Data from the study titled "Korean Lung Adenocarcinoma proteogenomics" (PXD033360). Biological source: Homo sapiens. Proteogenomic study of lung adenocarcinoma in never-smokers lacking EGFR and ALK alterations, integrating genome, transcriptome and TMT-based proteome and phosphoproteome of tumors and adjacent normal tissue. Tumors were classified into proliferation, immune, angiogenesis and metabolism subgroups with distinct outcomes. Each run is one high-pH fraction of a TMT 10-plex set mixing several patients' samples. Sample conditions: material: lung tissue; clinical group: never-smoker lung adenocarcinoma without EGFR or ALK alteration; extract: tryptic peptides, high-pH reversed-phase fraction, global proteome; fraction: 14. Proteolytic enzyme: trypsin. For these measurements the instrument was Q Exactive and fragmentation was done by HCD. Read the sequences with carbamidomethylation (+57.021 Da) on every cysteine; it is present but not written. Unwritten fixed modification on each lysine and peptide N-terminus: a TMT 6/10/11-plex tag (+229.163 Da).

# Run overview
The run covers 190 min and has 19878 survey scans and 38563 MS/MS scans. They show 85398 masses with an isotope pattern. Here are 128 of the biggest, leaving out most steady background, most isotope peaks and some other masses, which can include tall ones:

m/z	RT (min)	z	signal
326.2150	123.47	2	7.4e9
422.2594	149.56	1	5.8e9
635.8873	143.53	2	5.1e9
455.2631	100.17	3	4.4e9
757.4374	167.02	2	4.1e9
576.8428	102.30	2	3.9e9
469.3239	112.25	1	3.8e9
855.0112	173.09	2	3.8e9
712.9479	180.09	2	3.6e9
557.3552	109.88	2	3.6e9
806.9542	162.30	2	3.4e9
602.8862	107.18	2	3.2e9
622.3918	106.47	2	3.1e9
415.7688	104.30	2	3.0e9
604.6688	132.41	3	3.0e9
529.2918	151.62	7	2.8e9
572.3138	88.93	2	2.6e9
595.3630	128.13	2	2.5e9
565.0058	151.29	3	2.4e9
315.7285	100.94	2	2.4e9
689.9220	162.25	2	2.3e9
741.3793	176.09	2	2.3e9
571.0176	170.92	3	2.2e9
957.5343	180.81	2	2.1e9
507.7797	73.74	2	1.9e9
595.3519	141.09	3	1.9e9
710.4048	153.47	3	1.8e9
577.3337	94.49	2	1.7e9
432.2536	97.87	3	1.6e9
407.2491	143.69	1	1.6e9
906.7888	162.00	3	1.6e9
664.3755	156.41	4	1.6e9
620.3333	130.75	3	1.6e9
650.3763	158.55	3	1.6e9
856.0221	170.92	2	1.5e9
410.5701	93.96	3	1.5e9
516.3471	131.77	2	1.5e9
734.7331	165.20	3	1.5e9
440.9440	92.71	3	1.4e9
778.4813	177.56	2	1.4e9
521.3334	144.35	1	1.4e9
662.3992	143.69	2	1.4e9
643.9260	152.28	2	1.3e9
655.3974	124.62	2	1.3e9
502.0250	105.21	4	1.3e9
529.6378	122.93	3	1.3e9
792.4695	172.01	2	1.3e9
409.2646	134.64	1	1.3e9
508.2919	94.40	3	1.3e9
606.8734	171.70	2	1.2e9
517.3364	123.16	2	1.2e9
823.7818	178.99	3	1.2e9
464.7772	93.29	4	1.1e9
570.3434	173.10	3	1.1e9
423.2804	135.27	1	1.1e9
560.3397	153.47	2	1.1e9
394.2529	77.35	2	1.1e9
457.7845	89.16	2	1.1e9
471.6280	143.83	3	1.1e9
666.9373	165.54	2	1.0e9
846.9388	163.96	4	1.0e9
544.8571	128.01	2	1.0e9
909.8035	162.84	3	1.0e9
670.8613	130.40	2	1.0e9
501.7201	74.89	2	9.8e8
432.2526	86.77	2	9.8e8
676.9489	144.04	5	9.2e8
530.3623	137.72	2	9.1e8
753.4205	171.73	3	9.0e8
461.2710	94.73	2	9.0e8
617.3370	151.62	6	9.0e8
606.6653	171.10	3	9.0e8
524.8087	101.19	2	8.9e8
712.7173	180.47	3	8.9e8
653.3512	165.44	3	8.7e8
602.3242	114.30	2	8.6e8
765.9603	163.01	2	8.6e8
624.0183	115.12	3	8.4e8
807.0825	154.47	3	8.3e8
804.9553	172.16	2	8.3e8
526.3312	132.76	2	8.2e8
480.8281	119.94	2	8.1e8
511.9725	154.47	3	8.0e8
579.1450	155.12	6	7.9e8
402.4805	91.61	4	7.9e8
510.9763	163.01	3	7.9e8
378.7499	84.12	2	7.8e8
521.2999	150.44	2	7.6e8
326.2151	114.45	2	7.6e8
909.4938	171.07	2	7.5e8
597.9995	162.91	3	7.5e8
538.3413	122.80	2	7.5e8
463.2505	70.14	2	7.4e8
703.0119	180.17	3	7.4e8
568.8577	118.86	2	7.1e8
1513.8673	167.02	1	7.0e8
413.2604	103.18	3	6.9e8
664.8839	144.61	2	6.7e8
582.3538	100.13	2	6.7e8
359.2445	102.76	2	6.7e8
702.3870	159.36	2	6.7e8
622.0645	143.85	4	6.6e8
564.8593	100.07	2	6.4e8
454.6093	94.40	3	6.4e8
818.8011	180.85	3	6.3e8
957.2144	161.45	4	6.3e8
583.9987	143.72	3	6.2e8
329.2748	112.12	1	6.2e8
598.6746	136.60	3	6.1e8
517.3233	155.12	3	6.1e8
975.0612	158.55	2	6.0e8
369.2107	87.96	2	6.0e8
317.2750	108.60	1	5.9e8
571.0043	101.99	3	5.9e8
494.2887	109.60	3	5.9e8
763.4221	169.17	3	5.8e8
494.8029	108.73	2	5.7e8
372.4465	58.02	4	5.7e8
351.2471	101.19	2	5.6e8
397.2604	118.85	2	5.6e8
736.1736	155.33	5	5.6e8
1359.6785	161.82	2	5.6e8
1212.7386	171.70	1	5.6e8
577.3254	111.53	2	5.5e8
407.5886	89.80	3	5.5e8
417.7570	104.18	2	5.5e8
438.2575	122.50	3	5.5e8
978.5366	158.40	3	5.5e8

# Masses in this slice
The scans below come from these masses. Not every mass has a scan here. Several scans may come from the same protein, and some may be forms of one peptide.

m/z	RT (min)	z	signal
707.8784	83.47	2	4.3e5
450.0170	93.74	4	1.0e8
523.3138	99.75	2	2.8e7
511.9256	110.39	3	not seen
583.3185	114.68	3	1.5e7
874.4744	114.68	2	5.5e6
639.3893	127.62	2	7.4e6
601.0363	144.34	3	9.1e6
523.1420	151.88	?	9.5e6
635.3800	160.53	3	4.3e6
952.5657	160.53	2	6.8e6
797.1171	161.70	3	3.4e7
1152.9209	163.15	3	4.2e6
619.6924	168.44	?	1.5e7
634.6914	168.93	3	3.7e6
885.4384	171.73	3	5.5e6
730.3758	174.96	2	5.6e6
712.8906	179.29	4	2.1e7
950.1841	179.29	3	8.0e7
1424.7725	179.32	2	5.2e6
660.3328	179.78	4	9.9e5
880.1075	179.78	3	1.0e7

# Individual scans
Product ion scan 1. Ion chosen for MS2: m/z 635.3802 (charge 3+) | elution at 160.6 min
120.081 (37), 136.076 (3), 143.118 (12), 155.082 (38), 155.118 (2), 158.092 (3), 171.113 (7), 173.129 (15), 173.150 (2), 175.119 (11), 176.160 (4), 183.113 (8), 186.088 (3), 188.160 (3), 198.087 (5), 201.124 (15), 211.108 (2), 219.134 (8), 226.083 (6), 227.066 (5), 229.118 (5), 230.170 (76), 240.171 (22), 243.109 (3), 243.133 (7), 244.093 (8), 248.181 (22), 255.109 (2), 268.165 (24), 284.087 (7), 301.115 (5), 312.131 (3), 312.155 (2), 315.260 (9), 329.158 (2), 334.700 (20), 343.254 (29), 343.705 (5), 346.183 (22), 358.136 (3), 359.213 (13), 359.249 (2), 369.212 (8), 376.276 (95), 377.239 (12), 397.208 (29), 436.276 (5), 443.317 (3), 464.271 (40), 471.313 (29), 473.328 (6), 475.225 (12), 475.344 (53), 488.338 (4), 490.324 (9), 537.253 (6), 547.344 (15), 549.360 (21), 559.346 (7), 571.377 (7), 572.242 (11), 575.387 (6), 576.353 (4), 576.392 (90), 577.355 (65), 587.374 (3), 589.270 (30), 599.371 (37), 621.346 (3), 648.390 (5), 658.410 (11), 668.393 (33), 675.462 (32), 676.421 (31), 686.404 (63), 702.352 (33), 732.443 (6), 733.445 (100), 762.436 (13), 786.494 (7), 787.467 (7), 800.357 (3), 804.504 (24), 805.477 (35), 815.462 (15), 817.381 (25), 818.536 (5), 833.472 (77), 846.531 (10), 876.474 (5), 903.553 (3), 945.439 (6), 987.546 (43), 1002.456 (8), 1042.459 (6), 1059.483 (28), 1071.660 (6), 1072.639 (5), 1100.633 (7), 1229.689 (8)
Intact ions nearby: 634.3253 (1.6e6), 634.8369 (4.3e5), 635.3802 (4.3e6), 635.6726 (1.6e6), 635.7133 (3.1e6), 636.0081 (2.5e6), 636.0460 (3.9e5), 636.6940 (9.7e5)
Potential peptides:
1. LQQSFPGIEVTVK (confidence 99%)
Peak annotations: 120.081 [immonium F], 143.118 [GI-CO internal], 155.082 [PG internal], 171.113 [GI internal], 173.129 [VT-CO internal], 183.113 [VT-H2O internal], 201.124 [VT internal], 211.108 [EV-H2O internal], 229.118 [EV internal], 230.170 [intact tag], 243.133 [IE internal], 268.165 [PGI internal], 315.260 [a(1)], 343.254 [b(1)], 359.249 [y(1)-NH3], 376.276 [y(1)], 397.208 [PGIE internal], 443.317 [a(2)], 471.313 [b(2)], 475.344 [y(2)], 571.377 [a(3)], 576.392 [y(3)], 599.371 [b(3)], 658.410 [a(4)], 668.393 [b(4)-H2O], 675.462 [y(4)], 686.404 [b(4)], 786.494 [y(5)-H2O], 804.504 [y(5)], 805.477 [a(5)], 815.462 [b(5)-H2O], 833.472 [b(5)], 987.546 [b(7)], 1071.660 [y(8)], 1072.639 [a(8)], 1100.633 [b(8)]
Looks chimeric with: FSLVGIGGQDLNEGNR, charge 3, m/z 635.67; its peaks: 175.119 [y(1)], 346.183 [y(3)], 464.271 [b(2)], 475.225 [y(4)], 577.355 [b(3)], 589.270 [y(5)], 676.421 [b(4)], 702.352 [y(6)], 733.445 [b(5)], 817.381 [y(7)], 846.531 [b(6)], 903.553 [b(7)], 945.439 [y(8)], 1002.456 [y(9)], 1059.483 [y(10)]

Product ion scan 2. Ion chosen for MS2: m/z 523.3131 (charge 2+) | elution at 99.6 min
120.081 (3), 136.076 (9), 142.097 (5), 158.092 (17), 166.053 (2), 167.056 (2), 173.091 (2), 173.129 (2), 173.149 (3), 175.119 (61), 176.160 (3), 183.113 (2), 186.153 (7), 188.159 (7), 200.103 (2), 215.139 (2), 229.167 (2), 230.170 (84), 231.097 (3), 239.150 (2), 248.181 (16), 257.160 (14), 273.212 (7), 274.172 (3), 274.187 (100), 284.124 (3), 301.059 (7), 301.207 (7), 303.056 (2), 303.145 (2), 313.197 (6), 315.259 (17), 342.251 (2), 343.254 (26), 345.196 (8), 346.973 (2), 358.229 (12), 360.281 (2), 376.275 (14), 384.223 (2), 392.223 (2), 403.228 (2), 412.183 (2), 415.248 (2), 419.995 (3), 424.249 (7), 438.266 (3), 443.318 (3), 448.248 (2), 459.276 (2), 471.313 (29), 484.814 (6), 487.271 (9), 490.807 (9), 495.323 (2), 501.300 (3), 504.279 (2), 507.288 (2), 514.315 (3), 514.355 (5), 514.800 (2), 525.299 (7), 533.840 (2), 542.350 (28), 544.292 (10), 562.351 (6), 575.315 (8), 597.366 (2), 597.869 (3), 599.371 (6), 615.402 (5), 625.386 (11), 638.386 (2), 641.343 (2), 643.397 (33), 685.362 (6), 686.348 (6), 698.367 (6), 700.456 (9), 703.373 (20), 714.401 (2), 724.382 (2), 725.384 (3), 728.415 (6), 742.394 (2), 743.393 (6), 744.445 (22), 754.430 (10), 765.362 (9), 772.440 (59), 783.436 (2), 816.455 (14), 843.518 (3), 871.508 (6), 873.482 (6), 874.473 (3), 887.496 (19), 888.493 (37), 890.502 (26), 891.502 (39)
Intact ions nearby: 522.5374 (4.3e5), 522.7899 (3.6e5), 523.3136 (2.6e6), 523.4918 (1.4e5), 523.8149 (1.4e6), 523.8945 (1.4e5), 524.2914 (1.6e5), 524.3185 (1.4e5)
Potential peptides:
1. LQATEVR (confidence 99%)
Peak annotations: 158.092 [y(1)-NH3], 173.091 [AT internal], 175.119 [y(1)], 200.103 [QA internal], 230.170 [intact tag], 231.097 [TE internal], 257.160 [y(2)-NH3], 274.187 [y(2)], 315.259 [a(1)], 343.254 [b(1)], 403.228 [y(3)], 443.318 [a(2)], 471.313 [b(2)], 504.279 [y(4)], 514.355 [a(3)], 514.800 [prec-NH3²⁺], 542.350 [b(3)], 575.315 [y(5)], 615.402 [a(4)], 625.386 [b(4)-H2O], 643.397 [b(4)], 685.362 [y(6)-H2O], 686.348 [y(6)-NH3], 703.373 [y(6)], 744.445 [a(5)], 754.430 [b(5)-H2O], 772.440 [b(5)], 843.518 [a(6)], 871.508 [b(6)]

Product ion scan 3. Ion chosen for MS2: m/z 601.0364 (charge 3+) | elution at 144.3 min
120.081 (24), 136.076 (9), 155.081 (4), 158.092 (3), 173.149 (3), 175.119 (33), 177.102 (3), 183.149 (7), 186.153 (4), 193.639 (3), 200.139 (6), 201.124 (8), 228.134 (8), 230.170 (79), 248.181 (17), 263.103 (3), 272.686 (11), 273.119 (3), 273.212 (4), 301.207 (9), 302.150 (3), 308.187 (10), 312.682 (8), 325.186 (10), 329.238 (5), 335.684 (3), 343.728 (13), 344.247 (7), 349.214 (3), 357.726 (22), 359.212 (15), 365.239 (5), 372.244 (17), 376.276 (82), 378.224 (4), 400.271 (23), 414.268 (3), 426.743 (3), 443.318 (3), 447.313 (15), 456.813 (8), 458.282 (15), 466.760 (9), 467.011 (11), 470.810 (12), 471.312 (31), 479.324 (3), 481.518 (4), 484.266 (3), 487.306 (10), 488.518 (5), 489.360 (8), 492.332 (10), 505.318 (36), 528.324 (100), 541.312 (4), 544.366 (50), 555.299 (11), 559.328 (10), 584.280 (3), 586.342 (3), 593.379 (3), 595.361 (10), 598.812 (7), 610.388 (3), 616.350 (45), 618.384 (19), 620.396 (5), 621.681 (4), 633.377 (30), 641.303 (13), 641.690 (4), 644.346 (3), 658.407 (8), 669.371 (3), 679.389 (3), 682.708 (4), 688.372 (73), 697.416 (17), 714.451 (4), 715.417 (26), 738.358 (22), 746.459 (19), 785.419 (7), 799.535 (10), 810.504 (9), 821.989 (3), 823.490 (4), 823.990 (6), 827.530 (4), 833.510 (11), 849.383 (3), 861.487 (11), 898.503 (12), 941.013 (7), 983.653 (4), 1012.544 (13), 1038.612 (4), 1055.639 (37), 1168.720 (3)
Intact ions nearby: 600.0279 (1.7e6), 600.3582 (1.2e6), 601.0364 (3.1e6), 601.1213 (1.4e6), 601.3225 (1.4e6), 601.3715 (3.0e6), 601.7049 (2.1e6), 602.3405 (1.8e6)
Potential peptides:
1. RIQSLLDIQEK (confidence 99%)
Peak annotations: 193.639 [b(1)²⁺], 230.170 [intact tag], 308.187 [y(3)-H2O²⁺], 349.214 [b(4)-NH3²⁺], 357.726 [b(4)²⁺], 376.276 [y(1)], 414.268 [b(5)²⁺], 470.810 [b(6)²⁺], 487.306 [y(2)-H2O], 505.318 [y(2)], 528.324 [b(7)²⁺], 595.361 [prec-NH3³⁺], 610.388 [b(3)-NH3], 616.350 [y(3)-NH3], 633.377 [y(3)], 697.416 [b(4)-NH3], 714.451 [b(4)], 746.459 [y(4)], 799.535 [a(5)], 810.504 [b(5)-NH3], 827.530 [b(5)], 861.487 [y(5)], 1038.612 [b(7)-NH3], 1055.639 [b(7)], 1168.720 [b(8)]

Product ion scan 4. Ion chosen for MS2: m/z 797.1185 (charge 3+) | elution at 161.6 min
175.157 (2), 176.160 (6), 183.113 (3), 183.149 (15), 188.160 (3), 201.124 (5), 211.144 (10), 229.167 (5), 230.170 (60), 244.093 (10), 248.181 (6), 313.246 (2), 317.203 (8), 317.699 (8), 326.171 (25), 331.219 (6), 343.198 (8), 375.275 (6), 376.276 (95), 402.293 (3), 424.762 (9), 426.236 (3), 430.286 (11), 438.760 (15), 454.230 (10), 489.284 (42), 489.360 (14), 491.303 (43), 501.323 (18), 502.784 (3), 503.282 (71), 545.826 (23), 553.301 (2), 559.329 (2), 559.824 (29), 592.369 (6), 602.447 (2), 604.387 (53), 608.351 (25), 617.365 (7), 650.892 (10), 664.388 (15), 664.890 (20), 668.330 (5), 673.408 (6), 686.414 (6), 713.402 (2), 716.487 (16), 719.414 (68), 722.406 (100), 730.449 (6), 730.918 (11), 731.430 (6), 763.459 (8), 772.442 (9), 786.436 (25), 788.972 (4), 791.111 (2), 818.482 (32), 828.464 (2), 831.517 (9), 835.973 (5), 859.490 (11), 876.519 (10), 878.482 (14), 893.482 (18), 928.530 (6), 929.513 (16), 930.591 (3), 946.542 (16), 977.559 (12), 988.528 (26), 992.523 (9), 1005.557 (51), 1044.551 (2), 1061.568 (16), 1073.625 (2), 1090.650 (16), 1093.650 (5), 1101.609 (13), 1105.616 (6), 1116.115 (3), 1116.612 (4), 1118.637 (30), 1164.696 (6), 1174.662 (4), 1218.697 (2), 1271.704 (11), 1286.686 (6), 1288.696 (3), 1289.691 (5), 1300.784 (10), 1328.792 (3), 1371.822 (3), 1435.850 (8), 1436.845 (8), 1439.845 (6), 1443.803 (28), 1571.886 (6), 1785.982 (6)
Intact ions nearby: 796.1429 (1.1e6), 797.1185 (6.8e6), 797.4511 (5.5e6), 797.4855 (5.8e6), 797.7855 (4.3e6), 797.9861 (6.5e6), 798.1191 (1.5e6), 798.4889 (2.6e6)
Potential peptides:
1. TFRIEEIPLDQVDIDK (confidence 99%)
Peak annotations: 183.149 [IP-CO internal], 211.144 [IP internal], 230.170 [intact tag], 244.093 [DQ internal], 317.699 [b(3)²⁺], 326.171 [PLD internal], 331.219 [b(1)], 376.276 [y(1)], 438.760 [b(5)²⁺], 454.230 [PLDQ internal], 491.303 [y(2)], 503.282 [b(6)²⁺], 553.301 [PLDQV internal], 559.824 [b(7)²⁺], 604.387 [y(3)], 608.351 [b(8)²⁺], 617.365 [b(3)-NH3], 664.890 [b(9)²⁺], 668.330 [PLDQVD internal], 713.402 [b(10)-H2O²⁺], 719.414 [y(4)], 722.406 [b(10)²⁺], 730.449 [b(4)-NH3], 786.436 [b(11)²⁺], 791.111 [prec-H2O³⁺], 818.482 [y(5)], 835.973 [b(12)²⁺], 859.490 [b(5)-NH3], 876.519 [b(5)], 878.482 [y(13)²⁺], 893.482 [b(13)²⁺], 928.530 [y(6)-H2O], 929.513 [y(6)-NH3], 946.542 [y(6)], 977.559 [a(6)], 988.528 [b(6)-NH3], 1005.557 [b(6)], 1044.551 [y(7)-NH3], 1061.568 [y(7)], 1090.650 [a(7)], 1101.609 [b(7)-NH3], 1118.637 [b(7)], 1174.662 [y(8)], 1271.704 [y(9)], 1443.803 [b(10)]
Looks chimeric with: SLAYVDNILK, charge 2, m/z 797.49; its peaks: 430.286 [b(2)], 489.360 [y(2)], 501.323 [b(3)], 602.447 [y(3)], 664.388 [b(4)], 716.487 [y(4)], 763.459 [b(5)], 831.517 [y(5)], 992.523 [b(7)], 1093.650 [y(7)], 1105.616 [b(8)], 1218.697 [b(9)]

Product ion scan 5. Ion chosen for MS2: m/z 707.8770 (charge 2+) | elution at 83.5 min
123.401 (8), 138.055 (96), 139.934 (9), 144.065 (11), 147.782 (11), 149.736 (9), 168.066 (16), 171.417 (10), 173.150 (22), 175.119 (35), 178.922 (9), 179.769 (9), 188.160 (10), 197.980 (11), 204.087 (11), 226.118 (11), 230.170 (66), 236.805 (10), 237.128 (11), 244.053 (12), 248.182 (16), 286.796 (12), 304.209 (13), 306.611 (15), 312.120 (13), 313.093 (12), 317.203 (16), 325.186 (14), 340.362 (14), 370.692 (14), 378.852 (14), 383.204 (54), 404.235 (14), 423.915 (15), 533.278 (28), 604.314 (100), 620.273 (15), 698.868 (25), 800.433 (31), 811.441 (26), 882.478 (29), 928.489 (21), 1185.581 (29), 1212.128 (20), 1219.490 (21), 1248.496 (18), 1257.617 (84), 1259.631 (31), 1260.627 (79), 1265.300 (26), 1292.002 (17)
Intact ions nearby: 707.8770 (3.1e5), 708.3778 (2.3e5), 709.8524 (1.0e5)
Potential peptides:
1. SSEAPVQSPQR (confidence 99%)
Peak annotations: 175.119 [y(1)], 230.170 [intact tag], 317.203 [b(1)], 325.186 [PVQ internal], 383.204 [y(3)-NH3], 404.235 [b(2)], 533.278 [b(3)], 604.314 [b(4)], 698.868 [prec-H2O²⁺], 800.433 [b(6)], 811.441 [y(7)], 882.478 [y(8)], 928.489 [b(7)]

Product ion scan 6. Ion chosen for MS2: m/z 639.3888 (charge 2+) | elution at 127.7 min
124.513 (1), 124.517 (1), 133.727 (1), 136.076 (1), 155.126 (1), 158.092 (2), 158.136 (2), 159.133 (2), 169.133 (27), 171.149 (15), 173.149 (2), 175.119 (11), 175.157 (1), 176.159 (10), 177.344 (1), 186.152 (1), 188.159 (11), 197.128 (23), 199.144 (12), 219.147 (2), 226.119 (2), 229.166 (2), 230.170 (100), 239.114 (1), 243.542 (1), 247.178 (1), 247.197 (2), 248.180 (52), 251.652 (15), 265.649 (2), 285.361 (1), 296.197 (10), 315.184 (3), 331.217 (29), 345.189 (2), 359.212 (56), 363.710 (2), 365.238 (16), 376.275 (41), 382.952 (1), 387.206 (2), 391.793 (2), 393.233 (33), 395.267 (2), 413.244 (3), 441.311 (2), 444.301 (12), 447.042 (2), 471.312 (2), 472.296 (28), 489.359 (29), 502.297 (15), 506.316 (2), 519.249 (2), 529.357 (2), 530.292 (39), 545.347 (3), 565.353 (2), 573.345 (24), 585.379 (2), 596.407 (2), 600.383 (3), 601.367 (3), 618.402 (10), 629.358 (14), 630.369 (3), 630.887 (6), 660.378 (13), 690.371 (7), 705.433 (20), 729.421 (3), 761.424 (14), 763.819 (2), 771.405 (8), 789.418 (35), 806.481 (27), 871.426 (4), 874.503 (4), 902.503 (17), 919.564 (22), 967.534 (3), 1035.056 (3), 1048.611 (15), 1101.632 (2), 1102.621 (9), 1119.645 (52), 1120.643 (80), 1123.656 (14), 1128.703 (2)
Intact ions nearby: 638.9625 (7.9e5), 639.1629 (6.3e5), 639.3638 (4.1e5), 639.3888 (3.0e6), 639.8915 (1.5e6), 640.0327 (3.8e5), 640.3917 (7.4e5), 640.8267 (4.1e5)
Potential peptides:
1. ELTSELK (confidence 99%)
Peak annotations: 230.170 [intact tag], 331.217 [a(1)], 359.212 [b(1)], 376.275 [y(1)], 444.301 [a(2)], 472.296 [b(2)], 489.359 [y(2)], 545.347 [a(3)], 573.345 [b(3)], 618.402 [y(3)], 660.378 [b(4)], 705.433 [y(4)], 761.424 [a(5)], 771.405 [b(5)-H2O], 789.418 [b(5)], 806.481 [y(5)], 874.503 [a(6)], 902.503 [b(6)], 919.564 [y(6)]

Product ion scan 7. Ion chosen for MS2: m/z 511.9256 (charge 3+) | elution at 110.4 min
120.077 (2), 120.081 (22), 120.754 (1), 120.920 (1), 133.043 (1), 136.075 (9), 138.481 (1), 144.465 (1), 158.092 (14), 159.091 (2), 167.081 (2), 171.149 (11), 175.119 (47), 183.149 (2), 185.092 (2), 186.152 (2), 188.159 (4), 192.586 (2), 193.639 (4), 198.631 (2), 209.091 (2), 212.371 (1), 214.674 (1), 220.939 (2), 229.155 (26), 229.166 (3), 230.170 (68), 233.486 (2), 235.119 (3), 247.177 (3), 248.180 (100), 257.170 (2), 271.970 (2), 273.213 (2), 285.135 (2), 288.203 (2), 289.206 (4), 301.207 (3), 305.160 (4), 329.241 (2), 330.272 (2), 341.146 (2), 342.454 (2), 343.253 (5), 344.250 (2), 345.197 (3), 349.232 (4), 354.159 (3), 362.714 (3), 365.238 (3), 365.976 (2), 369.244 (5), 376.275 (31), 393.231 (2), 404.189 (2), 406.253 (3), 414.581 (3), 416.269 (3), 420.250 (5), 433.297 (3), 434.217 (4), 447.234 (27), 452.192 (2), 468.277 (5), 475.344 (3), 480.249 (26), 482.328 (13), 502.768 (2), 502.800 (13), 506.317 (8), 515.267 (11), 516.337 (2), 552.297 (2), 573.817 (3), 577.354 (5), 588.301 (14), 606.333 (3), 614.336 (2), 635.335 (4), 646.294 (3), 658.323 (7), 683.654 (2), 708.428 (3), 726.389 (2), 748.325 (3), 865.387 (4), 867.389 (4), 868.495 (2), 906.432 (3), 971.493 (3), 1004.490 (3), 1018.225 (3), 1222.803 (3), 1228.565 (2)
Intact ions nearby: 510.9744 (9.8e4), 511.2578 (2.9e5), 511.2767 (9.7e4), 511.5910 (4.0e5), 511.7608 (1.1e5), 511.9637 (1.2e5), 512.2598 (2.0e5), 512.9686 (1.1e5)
Potential peptides: unassigned

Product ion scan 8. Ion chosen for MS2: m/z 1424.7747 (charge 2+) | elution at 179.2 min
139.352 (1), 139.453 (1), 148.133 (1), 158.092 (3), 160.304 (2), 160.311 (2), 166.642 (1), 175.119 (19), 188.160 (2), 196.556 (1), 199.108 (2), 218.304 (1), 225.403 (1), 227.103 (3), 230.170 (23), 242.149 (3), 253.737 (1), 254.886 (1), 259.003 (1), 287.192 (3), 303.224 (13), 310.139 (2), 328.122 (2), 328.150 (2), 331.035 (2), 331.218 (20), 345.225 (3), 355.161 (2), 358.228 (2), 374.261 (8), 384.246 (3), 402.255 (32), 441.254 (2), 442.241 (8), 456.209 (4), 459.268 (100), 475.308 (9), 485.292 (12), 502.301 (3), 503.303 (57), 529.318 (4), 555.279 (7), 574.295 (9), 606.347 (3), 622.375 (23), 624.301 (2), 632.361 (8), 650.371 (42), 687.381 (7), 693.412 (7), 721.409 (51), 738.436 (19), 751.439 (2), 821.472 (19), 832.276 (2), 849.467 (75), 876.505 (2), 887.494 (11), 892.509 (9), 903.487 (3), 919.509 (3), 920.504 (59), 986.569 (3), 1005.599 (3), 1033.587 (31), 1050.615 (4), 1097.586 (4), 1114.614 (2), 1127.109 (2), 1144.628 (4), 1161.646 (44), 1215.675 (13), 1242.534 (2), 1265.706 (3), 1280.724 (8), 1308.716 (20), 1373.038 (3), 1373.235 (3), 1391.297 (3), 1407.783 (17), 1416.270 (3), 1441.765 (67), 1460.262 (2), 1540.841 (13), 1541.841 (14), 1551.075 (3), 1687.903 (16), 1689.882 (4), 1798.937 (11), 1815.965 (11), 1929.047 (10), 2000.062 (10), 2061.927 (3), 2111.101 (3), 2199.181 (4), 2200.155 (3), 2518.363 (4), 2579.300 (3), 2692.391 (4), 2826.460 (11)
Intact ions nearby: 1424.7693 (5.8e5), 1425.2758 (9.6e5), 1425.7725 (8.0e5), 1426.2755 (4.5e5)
Potential peptides:
1. TATFAQALQFVPETQVSLLDNGLR (confidence 99%)
Peak annotations: 158.092 [y(1)-NH3], 175.119 [y(1)], 199.108 [PE-CO internal], 227.103 [PE internal], 230.170 [intact tag], 242.149 [LQ internal], 303.224 [a(1)], 310.139 [PET-H2O internal], 328.150 [PET internal], 331.218 [b(1)], 345.225 [y(3)], 374.261 [a(2)], 384.246 [b(2)-H2O], 402.255 [b(2)], 441.254 [y(4)-H2O], 442.241 [y(4)-NH3], 456.209 [PETQ internal], 459.268 [y(4)], 475.308 [a(3)], 485.292 [b(3)-H2O], 503.303 [b(3)], 555.279 [PETQV internal], 574.295 [y(5)], 622.375 [a(4)], 632.361 [b(4)-H2O], 650.371 [b(4)], 687.381 [y(6)], 693.412 [a(5)], 721.409 [b(5)], 821.472 [a(6)], 849.467 [b(6)], 887.494 [y(8)], 892.509 [a(7)], 920.504 [b(7)], 986.569 [y(9)], 1005.599 [a(8)], 1033.587 [b(8)], 1097.586 [y(10)-NH3], 1114.614 [y(10)], 1144.628 [b(9)-NH3], 1161.646 [b(9)], 1215.675 [y(11)], 1280.724 [a(10)], 1308.716 [b(10)], 1407.783 [b(11)], 1416.270 [prec-NH3²⁺], 1441.765 [y(13)], 1540.841 [y(14)], 1541.841 [y(14) isotope], 1687.903 [y(15)], 1798.937 [y(16)-NH3], 1815.965 [y(16)], 1929.047 [y(17)], 2111.101 [y(19)-NH3], 2199.181 [y(20)]

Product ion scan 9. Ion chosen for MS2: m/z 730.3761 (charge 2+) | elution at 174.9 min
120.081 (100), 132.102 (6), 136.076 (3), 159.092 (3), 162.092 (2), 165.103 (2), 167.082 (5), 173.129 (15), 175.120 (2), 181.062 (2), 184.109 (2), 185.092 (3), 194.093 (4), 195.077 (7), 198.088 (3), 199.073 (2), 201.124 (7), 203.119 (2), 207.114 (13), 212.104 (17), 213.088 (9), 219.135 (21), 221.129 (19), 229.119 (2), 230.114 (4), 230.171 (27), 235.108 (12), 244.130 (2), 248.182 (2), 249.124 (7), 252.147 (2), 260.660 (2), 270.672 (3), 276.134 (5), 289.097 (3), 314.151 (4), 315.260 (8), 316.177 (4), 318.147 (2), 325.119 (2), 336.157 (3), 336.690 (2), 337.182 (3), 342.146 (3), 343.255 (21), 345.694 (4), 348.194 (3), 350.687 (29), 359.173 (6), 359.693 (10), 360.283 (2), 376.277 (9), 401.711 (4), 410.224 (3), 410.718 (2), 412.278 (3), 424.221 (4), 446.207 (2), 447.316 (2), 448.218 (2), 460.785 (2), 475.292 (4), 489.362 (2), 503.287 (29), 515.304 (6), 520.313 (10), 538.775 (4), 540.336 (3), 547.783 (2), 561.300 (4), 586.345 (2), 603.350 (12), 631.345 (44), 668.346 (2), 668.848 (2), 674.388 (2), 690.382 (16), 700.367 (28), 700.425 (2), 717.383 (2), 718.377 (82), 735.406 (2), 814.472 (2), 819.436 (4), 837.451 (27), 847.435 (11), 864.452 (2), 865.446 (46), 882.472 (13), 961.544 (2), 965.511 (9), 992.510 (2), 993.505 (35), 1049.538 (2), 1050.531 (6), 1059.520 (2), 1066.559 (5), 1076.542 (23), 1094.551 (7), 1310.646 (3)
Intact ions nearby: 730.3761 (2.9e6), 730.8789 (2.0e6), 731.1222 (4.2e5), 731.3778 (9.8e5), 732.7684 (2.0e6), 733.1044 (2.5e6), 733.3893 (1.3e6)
Potential peptides:
1. LCQSFQTFSI (confidence 99%)
Peak annotations: 120.081 [immonium F], 132.102 [y(1)], 201.124 [y(2)-H2O], 207.114 [SF-CO internal], 212.104 [QT-H2O internal], 219.135 [y(2)], 221.129 [TF-CO internal], 230.114 [QT internal], 230.171 [intact tag], 235.108 [SF internal], 249.124 [TF internal], 276.134 [FQ internal], 289.097 [CQ internal], 315.260 [a(1)], 318.147 [TFS-H2O internal], 336.157 [TFS internal], 343.255 [b(1)], 348.194 [y(3)-H2O], 475.292 [a(2)], 503.287 [b(2)], 603.350 [a(3)], 631.345 [b(3)], 690.382 [a(4)], 700.367 [b(4)-H2O], 718.377 [b(4)], 837.451 [a(5)], 847.435 [b(5)-H2O], 865.446 [b(5)], 965.511 [a(6)], 993.505 [b(6)], 1066.559 [a(7)], 1076.542 [b(7)-H2O], 1094.551 [b(7)], 1310.646 [b(9)-H2O]

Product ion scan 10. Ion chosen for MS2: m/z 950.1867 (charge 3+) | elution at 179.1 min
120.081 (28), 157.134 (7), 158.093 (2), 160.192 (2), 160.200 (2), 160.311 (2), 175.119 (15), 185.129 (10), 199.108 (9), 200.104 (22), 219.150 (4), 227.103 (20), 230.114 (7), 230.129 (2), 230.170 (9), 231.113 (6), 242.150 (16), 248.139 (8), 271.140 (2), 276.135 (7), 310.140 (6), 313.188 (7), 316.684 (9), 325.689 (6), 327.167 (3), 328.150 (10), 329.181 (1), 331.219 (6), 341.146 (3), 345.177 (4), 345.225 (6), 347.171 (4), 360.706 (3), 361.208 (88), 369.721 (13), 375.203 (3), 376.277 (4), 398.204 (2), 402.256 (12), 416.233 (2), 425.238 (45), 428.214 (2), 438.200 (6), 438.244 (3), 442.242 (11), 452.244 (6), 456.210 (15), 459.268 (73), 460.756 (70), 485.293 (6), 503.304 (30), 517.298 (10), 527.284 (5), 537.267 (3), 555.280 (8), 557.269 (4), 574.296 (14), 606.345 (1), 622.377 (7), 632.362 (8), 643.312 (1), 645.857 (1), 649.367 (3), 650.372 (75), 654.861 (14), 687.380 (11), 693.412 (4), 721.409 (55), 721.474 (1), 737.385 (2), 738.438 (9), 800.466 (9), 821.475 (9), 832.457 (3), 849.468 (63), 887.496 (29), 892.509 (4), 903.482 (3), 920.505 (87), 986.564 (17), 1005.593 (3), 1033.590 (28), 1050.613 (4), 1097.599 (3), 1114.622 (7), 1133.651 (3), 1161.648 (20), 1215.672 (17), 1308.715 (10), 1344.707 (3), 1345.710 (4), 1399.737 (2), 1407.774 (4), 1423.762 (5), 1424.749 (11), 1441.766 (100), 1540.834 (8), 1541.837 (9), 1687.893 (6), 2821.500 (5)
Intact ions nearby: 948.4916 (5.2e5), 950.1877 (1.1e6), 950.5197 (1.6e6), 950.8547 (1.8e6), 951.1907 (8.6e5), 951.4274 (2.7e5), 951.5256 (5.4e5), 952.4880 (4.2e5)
The same neutral mass as scan 8, in a different charge state and at about the same time. Shared peaks include that scan's y(6), y(8), y(9), y(10), y(11), y(13), y(14) and y(15).
Potential peptides:
1. TATFAQALQFVPETQVSLLDNGLR (confidence 99%)
Peak annotations: 120.081 [immonium F], 157.134 [AL-CO internal], 158.093 [y(1)-NH3], 175.119 [y(1)], 185.129 [AL internal], 199.108 [PE-CO internal], 200.104 [AQ internal], 227.103 [PE internal], 230.114 [TQ internal], 230.170 [intact tag], 242.150 [LQ internal], 248.139 [QF-CO internal], 271.140 [AQA internal], 276.135 [QF internal], 310.140 [PET-H2O internal], 313.188 [QAL internal], 328.150 [PET internal], 329.181 [TQV internal], 331.219 [b(1)], 345.225 [y(3)], 347.171 [FAQ internal], 375.203 [QFV internal], 402.256 [b(2)], 442.242 [y(4)-NH3], 456.210 [PETQ internal], 459.268 [y(4)], 485.293 [b(3)-H2O], 503.304 [b(3)], 555.280 [PETQV internal], 557.269 [y(5)-NH3], 574.296 [y(5)], 622.377 [a(4)], 632.362 [b(4)-H2O], 650.372 [b(4)], 687.380 [y(6)], 693.412 [a(5)], 721.409 [b(5)], 800.466 [y(7)], 821.475 [a(6)], 849.468 [b(6)], 887.496 [y(8)], 892.509 [a(7)], 903.482 [b(7)-NH3], 920.505 [b(7)], 986.564 [y(9)], 1005.593 [a(8)], 1033.590 [b(8)], 1097.599 [y(10)-NH3], 1114.622 [y(10)], 1133.651 [a(9)], 1161.648 [b(9)], 1215.672 [y(11)], 1308.715 [b(10)], 1344.707 [y(12)], 1345.710 [y(12) isotope], 1407.774 [b(11)], 1423.762 [y(13)-H2O], 1424.749 [y(13)-NH3], 1441.766 [y(13)], 1540.834 [y(14)], 1541.837 [y(14) isotope], 1687.893 [y(15)]

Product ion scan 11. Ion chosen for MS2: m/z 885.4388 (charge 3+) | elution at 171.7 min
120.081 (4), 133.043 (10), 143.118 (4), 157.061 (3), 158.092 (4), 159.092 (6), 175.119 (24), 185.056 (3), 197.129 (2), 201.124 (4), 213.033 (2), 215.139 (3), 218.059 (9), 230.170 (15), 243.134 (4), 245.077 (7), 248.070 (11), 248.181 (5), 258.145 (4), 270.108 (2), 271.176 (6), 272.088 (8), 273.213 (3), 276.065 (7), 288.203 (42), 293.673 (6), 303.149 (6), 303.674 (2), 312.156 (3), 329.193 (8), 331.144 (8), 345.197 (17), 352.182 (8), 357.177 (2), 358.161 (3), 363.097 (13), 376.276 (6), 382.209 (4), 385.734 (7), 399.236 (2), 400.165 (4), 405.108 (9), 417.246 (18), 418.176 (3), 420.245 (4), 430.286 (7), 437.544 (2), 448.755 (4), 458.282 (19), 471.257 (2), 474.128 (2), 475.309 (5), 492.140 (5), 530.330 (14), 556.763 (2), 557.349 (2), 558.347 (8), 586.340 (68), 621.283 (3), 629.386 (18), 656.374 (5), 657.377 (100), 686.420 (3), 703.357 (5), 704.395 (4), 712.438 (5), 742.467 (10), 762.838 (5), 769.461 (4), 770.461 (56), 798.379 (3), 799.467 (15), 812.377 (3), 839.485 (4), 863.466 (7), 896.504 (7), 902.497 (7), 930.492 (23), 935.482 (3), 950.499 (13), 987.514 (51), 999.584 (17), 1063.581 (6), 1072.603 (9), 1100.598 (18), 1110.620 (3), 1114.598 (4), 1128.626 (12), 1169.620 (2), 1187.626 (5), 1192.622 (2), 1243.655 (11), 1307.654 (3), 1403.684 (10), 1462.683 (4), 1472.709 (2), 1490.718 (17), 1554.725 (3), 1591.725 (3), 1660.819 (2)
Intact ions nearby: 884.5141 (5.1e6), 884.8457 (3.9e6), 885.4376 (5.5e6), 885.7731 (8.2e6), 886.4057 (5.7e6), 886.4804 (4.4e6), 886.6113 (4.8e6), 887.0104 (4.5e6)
Potential peptides:
1. DLQAICGISCDELSSM(ox)VLELR (confidence 99%)
Peak annotations: 133.043 [immonium C(cam)], 158.092 [y(1)-NH3], 175.119 [y(1)], 201.124 [IS internal], 215.139 [EL-CO internal], 218.059 [CG internal], 230.170 [intact tag], 243.134 [EL internal], 245.077 [DE internal], 248.070 [SC internal], 258.145 [GIS internal], 271.176 [y(2)-NH3], 276.065 [CD internal], 288.203 [y(2)], 331.144 [ICG internal], 345.197 [b(1)], 358.161 [DEL internal], 363.097 [SCD internal], 399.236 [y(3)-H2O], 405.108 [CDE internal], 417.246 [y(3)], 418.176 [CGIS internal], 430.286 [a(2)], 458.282 [b(2)], 492.140 [SCDE internal], 530.330 [y(4)], 558.347 [a(3)], 586.340 [b(3)], 629.386 [a(4)], 657.377 [b(4)], 712.438 [y(6)-CH4SO], 742.467 [a(5)], 770.461 [b(5)], 799.467 [y(7)-CH4SO], 863.466 [y(7)], 902.497 [a(6)], 930.492 [b(6)], 950.499 [y(8)], 987.514 [b(7)], 999.584 [y(9)-CH4SO], 1063.581 [y(9)], 1072.603 [a(8)], 1100.598 [b(8)], 1128.626 [y(10)-CH4SO], 1169.620 [b(9)-H2O], 1187.626 [b(9)], 1192.622 [y(10)], 1243.655 [y(11)-CH4SO], 1307.654 [y(11)], 1403.684 [y(12)-CH4SO], 1462.683 [b(11)], 1490.718 [y(13)-CH4SO], 1554.725 [y(13)], 1591.725 [b(12)], 1660.819 [y(15)-CH4SO]

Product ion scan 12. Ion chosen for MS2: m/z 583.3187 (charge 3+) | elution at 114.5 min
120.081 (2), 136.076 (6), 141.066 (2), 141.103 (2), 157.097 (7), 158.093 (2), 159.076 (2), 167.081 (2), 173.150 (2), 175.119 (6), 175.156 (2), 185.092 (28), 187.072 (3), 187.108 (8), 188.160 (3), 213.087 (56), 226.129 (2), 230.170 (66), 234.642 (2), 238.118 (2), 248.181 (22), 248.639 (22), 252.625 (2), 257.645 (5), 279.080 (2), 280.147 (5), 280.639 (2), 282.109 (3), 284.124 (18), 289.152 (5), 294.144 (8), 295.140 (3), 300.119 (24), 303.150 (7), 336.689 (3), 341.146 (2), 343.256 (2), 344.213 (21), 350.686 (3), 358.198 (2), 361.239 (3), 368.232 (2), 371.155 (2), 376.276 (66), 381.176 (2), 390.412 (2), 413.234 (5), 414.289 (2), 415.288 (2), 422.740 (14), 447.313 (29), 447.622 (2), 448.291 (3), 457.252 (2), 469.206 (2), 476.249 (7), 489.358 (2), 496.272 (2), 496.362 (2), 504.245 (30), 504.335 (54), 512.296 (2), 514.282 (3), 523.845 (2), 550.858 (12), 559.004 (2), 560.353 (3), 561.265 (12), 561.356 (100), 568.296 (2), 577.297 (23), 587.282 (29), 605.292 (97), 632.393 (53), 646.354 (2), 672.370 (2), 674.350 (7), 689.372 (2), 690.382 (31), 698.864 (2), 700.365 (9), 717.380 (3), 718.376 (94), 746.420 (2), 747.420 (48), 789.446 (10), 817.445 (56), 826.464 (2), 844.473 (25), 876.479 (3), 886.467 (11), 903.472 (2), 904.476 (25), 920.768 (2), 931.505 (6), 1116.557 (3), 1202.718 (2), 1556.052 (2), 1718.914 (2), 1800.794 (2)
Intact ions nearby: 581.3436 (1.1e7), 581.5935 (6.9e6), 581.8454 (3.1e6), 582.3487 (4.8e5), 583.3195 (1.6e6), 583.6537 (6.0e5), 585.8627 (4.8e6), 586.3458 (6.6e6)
Potential peptides:
1. NCTIVSPDAGGAK (confidence 99%)
Peak annotations: 157.097 [SP-CO internal], 159.076 [DA-CO internal], 167.081 [SP-H2O internal], 185.092 [SP internal], 187.072 [DA internal], 187.108 [VS internal], 213.087 [PD internal], 230.170 [intact tag], 282.109 [SPD-H2O internal], 284.124 [PDA internal], 300.119 [SPD internal], 341.146 [PDAG internal], 344.213 [b(1)], 371.155 [SPDA internal], 376.276 [y(1)], 422.740 [y(7)²⁺], 447.313 [y(2)], 457.252 [y(8)-H2O²⁺], 469.206 [PDAGGA internal], 476.249 [a(2)], 504.245 [b(2)], 504.335 [y(3)], 561.356 [y(4)], 577.297 [a(3)], 587.282 [b(3)-H2O], 605.292 [b(3)], 632.393 [y(5)], 690.382 [a(4)], 700.365 [b(4)-H2O], 718.376 [b(4)], 747.420 [y(6)], 789.446 [a(5)], 817.445 [b(5)], 826.464 [y(7)-H2O], 844.473 [y(7)], 876.479 [a(6)], 886.467 [b(6)-H2O], 904.476 [b(6)], 931.505 [y(8)], 1116.557 [b(8)]

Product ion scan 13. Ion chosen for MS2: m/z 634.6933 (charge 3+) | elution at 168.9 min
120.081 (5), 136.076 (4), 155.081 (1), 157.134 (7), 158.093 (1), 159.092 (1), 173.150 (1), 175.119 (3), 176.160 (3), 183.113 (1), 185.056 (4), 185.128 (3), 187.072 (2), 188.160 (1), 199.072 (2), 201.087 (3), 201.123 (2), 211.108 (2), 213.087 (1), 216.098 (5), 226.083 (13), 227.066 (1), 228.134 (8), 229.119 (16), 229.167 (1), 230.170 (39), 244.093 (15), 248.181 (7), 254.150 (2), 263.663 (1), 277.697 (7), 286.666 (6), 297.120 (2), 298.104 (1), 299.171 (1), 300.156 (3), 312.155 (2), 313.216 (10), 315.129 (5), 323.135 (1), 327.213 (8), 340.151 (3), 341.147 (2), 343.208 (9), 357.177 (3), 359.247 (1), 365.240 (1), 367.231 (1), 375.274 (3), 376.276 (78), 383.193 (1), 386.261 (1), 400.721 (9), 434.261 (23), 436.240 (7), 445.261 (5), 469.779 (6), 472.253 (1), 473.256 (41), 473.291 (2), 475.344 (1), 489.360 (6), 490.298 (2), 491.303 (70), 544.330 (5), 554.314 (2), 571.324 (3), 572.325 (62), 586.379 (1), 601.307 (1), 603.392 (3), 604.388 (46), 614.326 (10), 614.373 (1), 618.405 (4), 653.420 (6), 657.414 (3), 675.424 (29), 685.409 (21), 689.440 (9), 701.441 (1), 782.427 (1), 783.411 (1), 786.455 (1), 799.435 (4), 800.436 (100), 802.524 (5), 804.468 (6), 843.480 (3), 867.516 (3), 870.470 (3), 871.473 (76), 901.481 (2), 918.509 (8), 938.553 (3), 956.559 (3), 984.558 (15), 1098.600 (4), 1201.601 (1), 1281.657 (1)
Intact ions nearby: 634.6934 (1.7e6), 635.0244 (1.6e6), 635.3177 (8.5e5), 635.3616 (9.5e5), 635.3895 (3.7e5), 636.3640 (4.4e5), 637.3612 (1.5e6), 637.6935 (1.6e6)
Potential peptides:
1. NEVIDALNEAIDK (confidence 99%)
Peak annotations: 157.134 [AL-CO internal], 185.128 [AL internal], 187.072 [DA internal], 201.087 [EA internal], 201.123 [EV-CO internal], 211.108 [EV-H2O internal], 216.098 [NE-CO internal], 226.083 [NE-H2O internal], 228.134 [LN internal], 229.119 [EV internal], 230.170 [intact tag], 244.093 [NE internal], 297.120 [NEA-H2O internal], 299.171 [ALN internal], 300.156 [IDA internal], 315.129 [NEA internal], 357.177 [LNE internal], 359.247 [y(1)-NH3], 376.276 [y(1)], 445.261 [a(2)], 473.256 [b(2)], 473.291 [y(2)-H2O], 491.303 [y(2)], 544.330 [a(3)], 554.314 [b(3)-H2O], 572.325 [b(3)], 586.379 [y(3)-H2O], 604.388 [y(3)], 657.414 [y(4)-H2O], 675.424 [y(4)], 685.409 [b(4)], 782.427 [b(5)-H2O], 783.411 [b(5)-NH3], 786.455 [y(5)-H2O], 800.436 [b(5)], 804.468 [y(5)], 843.480 [a(6)], 871.473 [b(6)], 901.481 [y(6)-NH3], 918.509 [y(6)], 956.559 [a(7)], 984.558 [b(7)], 1098.600 [b(8)], 1281.657 [b(10)-NH3]

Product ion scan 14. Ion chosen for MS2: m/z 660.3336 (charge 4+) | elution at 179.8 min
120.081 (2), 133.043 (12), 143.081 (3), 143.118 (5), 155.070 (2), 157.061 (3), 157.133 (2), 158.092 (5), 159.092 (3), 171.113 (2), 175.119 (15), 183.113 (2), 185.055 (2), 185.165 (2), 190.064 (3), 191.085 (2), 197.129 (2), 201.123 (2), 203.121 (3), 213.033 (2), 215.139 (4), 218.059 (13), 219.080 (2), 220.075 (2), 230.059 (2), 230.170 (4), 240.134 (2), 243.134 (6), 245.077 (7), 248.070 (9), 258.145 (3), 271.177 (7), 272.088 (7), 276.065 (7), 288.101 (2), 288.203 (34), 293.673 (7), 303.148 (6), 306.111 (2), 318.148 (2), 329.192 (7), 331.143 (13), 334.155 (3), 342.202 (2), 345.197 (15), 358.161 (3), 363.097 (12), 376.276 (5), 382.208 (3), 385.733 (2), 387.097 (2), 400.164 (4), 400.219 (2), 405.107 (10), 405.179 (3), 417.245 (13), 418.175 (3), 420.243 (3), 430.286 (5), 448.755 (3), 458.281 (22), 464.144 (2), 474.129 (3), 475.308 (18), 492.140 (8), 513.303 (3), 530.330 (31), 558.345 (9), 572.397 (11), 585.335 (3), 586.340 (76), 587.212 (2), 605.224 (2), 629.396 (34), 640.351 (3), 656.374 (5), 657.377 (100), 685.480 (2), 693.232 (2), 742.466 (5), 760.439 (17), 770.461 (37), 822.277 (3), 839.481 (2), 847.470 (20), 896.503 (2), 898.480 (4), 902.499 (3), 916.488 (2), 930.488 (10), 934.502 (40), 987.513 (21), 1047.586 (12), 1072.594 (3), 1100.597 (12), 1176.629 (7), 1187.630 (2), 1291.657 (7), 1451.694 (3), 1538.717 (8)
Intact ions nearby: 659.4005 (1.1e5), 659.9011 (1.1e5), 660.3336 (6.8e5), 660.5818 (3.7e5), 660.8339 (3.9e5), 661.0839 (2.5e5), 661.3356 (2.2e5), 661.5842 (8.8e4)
Against scan 11, the neutral mass is about 15.99 Da lighter. Shared peaks include that scan's b(6), b(7), b(8), b(9), y(1), y(2), y(3) and y(4). Shifted by that mass: scan 11's y(7) to 847.470, y(8) to 934.502, y(9) to 1047.586, y(10) to 1176.629, y(11) to 1291.657.
Potential peptides:
1. DLQAICGISCDELSSMVLELR (confidence 99%)
Peak annotations: 133.043 [immonium C(cam)], 143.118 [GI-CO internal], 158.092 [y(1)-NH3], 171.113 [GI internal], 175.119 [y(1)], 183.113 [IS-H2O internal], 190.064 [CG-CO internal], 191.085 [SM-CO internal], 201.123 [IS internal], 215.139 [EL-CO internal], 218.059 [CG internal], 219.080 [SM internal], 220.075 [SC-CO internal], 230.059 [SC-H2O internal], 230.170 [intact tag], 240.134 [GIS-H2O internal], 243.134 [EL internal], 245.077 [DE internal], 248.070 [SC internal], 258.145 [GIS internal], 271.177 [y(2)-NH3], 276.065 [CD internal], 288.101 [SSM-H2O internal], 288.203 [y(2)], 306.111 [SSM internal], 318.148 [SMV internal], 331.143 [ICG internal], 342.202 [VLE internal], 345.197 [b(1)], 358.161 [DEL internal], 363.097 [SCD internal], 387.097 [CDE-H2O internal], 400.219 [y(3)-NH3], 405.107 [CDE internal], 405.179 [SSMV internal], 417.245 [y(3)], 418.175 [CGIS internal], 430.286 [a(2)], 458.281 [b(2)], 492.140 [SCDE internal], 513.303 [y(4)-NH3], 530.330 [y(4)], 558.345 [a(3)], 586.340 [b(3)], 629.396 [y(5)], 640.351 [b(4)-NH3], 657.377 [b(4)], 742.466 [a(5)], 760.439 [y(6)], 770.461 [b(5)], 847.470 [y(7)], 902.499 [a(6)], 916.488 [y(8)-H2O], 930.488 [b(6)], 934.502 [y(8)], 987.513 [b(7)], 1047.586 [y(9)], 1100.597 [b(8)], 1176.629 [y(10)], 1187.630 [b(9)], 1291.657 [y(11)], 1451.694 [y(12)], 1538.717 [y(13)]

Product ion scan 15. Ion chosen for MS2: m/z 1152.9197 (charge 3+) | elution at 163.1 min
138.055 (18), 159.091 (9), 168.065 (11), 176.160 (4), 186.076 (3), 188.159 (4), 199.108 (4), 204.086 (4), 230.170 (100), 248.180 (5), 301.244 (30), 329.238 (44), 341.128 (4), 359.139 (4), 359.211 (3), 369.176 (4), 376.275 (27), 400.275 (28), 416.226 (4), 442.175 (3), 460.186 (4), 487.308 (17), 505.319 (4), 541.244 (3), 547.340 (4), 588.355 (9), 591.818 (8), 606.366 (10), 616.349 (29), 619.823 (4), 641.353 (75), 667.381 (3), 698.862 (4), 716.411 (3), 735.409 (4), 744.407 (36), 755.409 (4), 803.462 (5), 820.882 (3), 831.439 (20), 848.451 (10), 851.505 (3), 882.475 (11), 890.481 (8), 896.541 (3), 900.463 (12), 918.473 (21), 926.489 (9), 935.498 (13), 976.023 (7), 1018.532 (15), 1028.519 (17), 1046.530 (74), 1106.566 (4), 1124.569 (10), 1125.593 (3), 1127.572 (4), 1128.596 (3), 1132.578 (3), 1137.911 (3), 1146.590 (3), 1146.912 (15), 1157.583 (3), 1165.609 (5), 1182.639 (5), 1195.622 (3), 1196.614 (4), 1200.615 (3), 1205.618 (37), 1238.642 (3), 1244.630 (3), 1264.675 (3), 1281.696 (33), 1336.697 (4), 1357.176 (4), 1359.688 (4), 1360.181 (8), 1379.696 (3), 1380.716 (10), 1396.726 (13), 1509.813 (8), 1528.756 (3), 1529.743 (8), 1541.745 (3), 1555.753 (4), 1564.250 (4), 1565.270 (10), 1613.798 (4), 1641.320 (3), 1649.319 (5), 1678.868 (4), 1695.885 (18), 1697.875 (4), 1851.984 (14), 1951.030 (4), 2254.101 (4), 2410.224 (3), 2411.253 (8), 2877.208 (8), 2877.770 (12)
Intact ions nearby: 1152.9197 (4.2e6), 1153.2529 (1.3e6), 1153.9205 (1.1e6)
Potential peptides:
1. VASEQSSQPTCTVGVWIDVGSRFETEK as its M+1 isotope (confidence 99%)
Peak annotations: 159.091 [immonium W], 199.108 [PT internal], 230.170 [intact tag], 301.244 [a(1)], 329.238 [b(1)], 341.128 [PTC-H2O internal], 359.139 [PTC internal], 376.275 [y(1)], 400.275 [b(2)], 460.186 [PTCT internal], 487.308 [b(3)], 505.319 [y(2)], 588.355 [y(3)-H2O], 591.818 [y(8)²⁺], 606.366 [y(3)], 616.349 [b(4)], 641.353 [y(9)²⁺], 698.862 [y(10)²⁺], 716.411 [a(5)], 735.409 [y(4)], 744.407 [b(5)], 755.409 [y(11)²⁺], 831.439 [b(6)], 848.451 [y(12)²⁺], 882.475 [y(5)], 890.481 [a(7)], 900.463 [b(7)-H2O], 918.473 [b(7)], 926.489 [y(14)²⁺], 976.023 [y(15)²⁺], 1018.532 [a(8)], 1028.519 [b(8)-H2O], 1046.530 [b(8)], 1106.566 [y(17)²⁺], 1146.590 [prec-H2O³⁺], 1146.912 [prec-NH3³⁺], 1165.609 [y(8)-NH3], 1182.639 [y(8)], 1196.614 [y(19)-H2O²⁺], 1205.618 [y(19)²⁺], 1244.630 [b(10)], 1264.675 [y(9)-NH3], 1281.696 [y(9)], 1379.696 [y(10)-NH3], 1396.726 [y(10)], 1509.813 [y(11)], 1528.756 [y(25)²⁺], 1555.753 [y(26)-NH3²⁺], 1564.250 [y(26)²⁺], 1678.868 [y(12)-NH3], 1695.885 [y(12)], 1851.984 [y(14)], 1951.030 [y(15)], 2410.224 [y(19)]

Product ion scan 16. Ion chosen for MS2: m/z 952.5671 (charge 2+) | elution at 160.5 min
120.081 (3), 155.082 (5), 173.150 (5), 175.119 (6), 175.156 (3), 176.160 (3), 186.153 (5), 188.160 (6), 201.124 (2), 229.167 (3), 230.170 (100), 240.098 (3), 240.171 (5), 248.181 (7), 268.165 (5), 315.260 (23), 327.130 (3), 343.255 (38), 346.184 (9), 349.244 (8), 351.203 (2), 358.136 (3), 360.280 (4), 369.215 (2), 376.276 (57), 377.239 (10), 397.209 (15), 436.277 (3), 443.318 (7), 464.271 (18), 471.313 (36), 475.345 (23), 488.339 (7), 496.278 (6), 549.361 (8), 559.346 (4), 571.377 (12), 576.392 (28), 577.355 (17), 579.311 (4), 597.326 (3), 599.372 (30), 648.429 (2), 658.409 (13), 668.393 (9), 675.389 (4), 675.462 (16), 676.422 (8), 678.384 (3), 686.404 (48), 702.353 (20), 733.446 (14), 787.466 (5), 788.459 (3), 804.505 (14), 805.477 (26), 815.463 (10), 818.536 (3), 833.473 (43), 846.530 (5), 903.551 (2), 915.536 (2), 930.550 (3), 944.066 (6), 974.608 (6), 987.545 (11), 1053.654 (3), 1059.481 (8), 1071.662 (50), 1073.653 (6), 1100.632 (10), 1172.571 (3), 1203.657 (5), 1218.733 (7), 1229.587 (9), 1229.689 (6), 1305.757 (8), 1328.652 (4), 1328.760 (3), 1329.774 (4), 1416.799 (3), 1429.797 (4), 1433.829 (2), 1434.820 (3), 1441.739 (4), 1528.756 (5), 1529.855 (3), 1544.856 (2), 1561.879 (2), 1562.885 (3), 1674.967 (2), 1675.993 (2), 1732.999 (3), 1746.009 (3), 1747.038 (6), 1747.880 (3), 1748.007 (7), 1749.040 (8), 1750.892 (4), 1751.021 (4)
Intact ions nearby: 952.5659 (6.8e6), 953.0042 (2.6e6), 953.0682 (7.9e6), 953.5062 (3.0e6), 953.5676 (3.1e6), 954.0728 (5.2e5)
The same neutral mass as scan 1, in a different charge state and at about the same time. The peaks in common include that scan's b(7), b(8), y(1), y(2), y(3), y(4), y(5) and y(8).
Potential peptides:
1. LQQSFPGIEVTVK (confidence 99%)
Peak annotations: 120.081 [immonium F], 155.082 [PG internal], 201.124 [VT internal], 230.170 [intact tag], 268.165 [PGI internal], 315.260 [a(1)], 343.255 [b(1)], 376.276 [y(1)], 397.209 [PGIE internal], 443.318 [a(2)], 471.313 [b(2)], 475.345 [y(2)], 496.278 [PGIEV internal], 571.377 [a(3)], 576.392 [y(3)], 597.326 [PGIEVT internal], 599.372 [b(3)], 658.409 [a(4)], 668.393 [b(4)-H2O], 675.462 [y(4)], 686.404 [b(4)], 804.505 [y(5)], 805.477 [a(5)], 815.463 [b(5)-H2O], 833.473 [b(5)], 974.608 [y(7)], 987.545 [b(7)], 1053.654 [y(8)-H2O], 1071.662 [y(8)], 1100.632 [b(8)], 1218.733 [y(9)], 1305.757 [y(10)], 1416.799 [y(11)-NH3], 1429.797 [b(11)], 1433.829 [y(11)], 1434.820 [y(11) isotope], 1544.856 [y(12)-NH3], 1561.879 [y(12)], 1562.885 [y(12) isotope]

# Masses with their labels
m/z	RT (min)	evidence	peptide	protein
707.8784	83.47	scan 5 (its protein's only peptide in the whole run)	SSEAPVQSPQR	ANKRD27 (rests on one peptide)
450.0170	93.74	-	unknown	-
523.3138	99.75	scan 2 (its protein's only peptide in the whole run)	LQATEVR	TRMT112 (rests on one peptide)
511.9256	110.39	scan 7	unknown	-
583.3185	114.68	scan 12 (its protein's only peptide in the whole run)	NCTIVSPDAGGAK	PRPS1 (rests on one peptide)
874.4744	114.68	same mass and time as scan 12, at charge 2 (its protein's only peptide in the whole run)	NCTIVSPDAGGAK	PRPS1 (rests on one peptide)
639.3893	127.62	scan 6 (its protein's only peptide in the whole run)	ELTSELK	LCN2 (rests on one peptide)
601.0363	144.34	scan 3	RIQSLLDIQEK	USP7
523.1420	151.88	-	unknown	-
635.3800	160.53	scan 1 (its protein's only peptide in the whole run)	LQQSFPGIEVTVK	RNASEH2A (rests on one peptide)
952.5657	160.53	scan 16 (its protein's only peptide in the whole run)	LQQSFPGIEVTVK	RNASEH2A (rests on one peptide)
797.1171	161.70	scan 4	TFRIEEIPLDQVDIDK	USP7
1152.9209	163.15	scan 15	VASEQSSQPTCTVGVWIDVGSRFETEK as its M+1 isotope	UQCRC1
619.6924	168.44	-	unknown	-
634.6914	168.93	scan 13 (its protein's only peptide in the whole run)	NEVIDALNEAIDK	LIG4 (rests on one peptide)
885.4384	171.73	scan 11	DLQAICGISCDELSSM(ox)VLELR	THBS1
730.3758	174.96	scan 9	LCQSFQTFSI	UQCRC1
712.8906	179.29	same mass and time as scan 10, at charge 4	TATFAQALQFVPETQVSLLDNGLR	UQCRC1
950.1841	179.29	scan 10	TATFAQALQFVPETQVSLLDNGLR	UQCRC1
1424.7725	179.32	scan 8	TATFAQALQFVPETQVSLLDNGLR	UQCRC1
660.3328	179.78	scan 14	DLQAICGISCDELSSMVLELR	THBS1
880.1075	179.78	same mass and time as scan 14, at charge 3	DLQAICGISCDELSSMVLELR	THBS1

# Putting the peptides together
- Scans 3 and 4: 2 peptides of Ubiquitin carboxyl-terminal hydrolase 7 (USP7, Q93009). These scans cover residues 969-984 and 1023-1033 of its 1102 residues.
- Scans 8, 9, 10 and 15: 3 peptides of Cytochrome b-c1 complex subunit 1, mitochondrial (UQCRC1, P31930). These scans cover residues 35-85 and 337-346 of its 480 residues.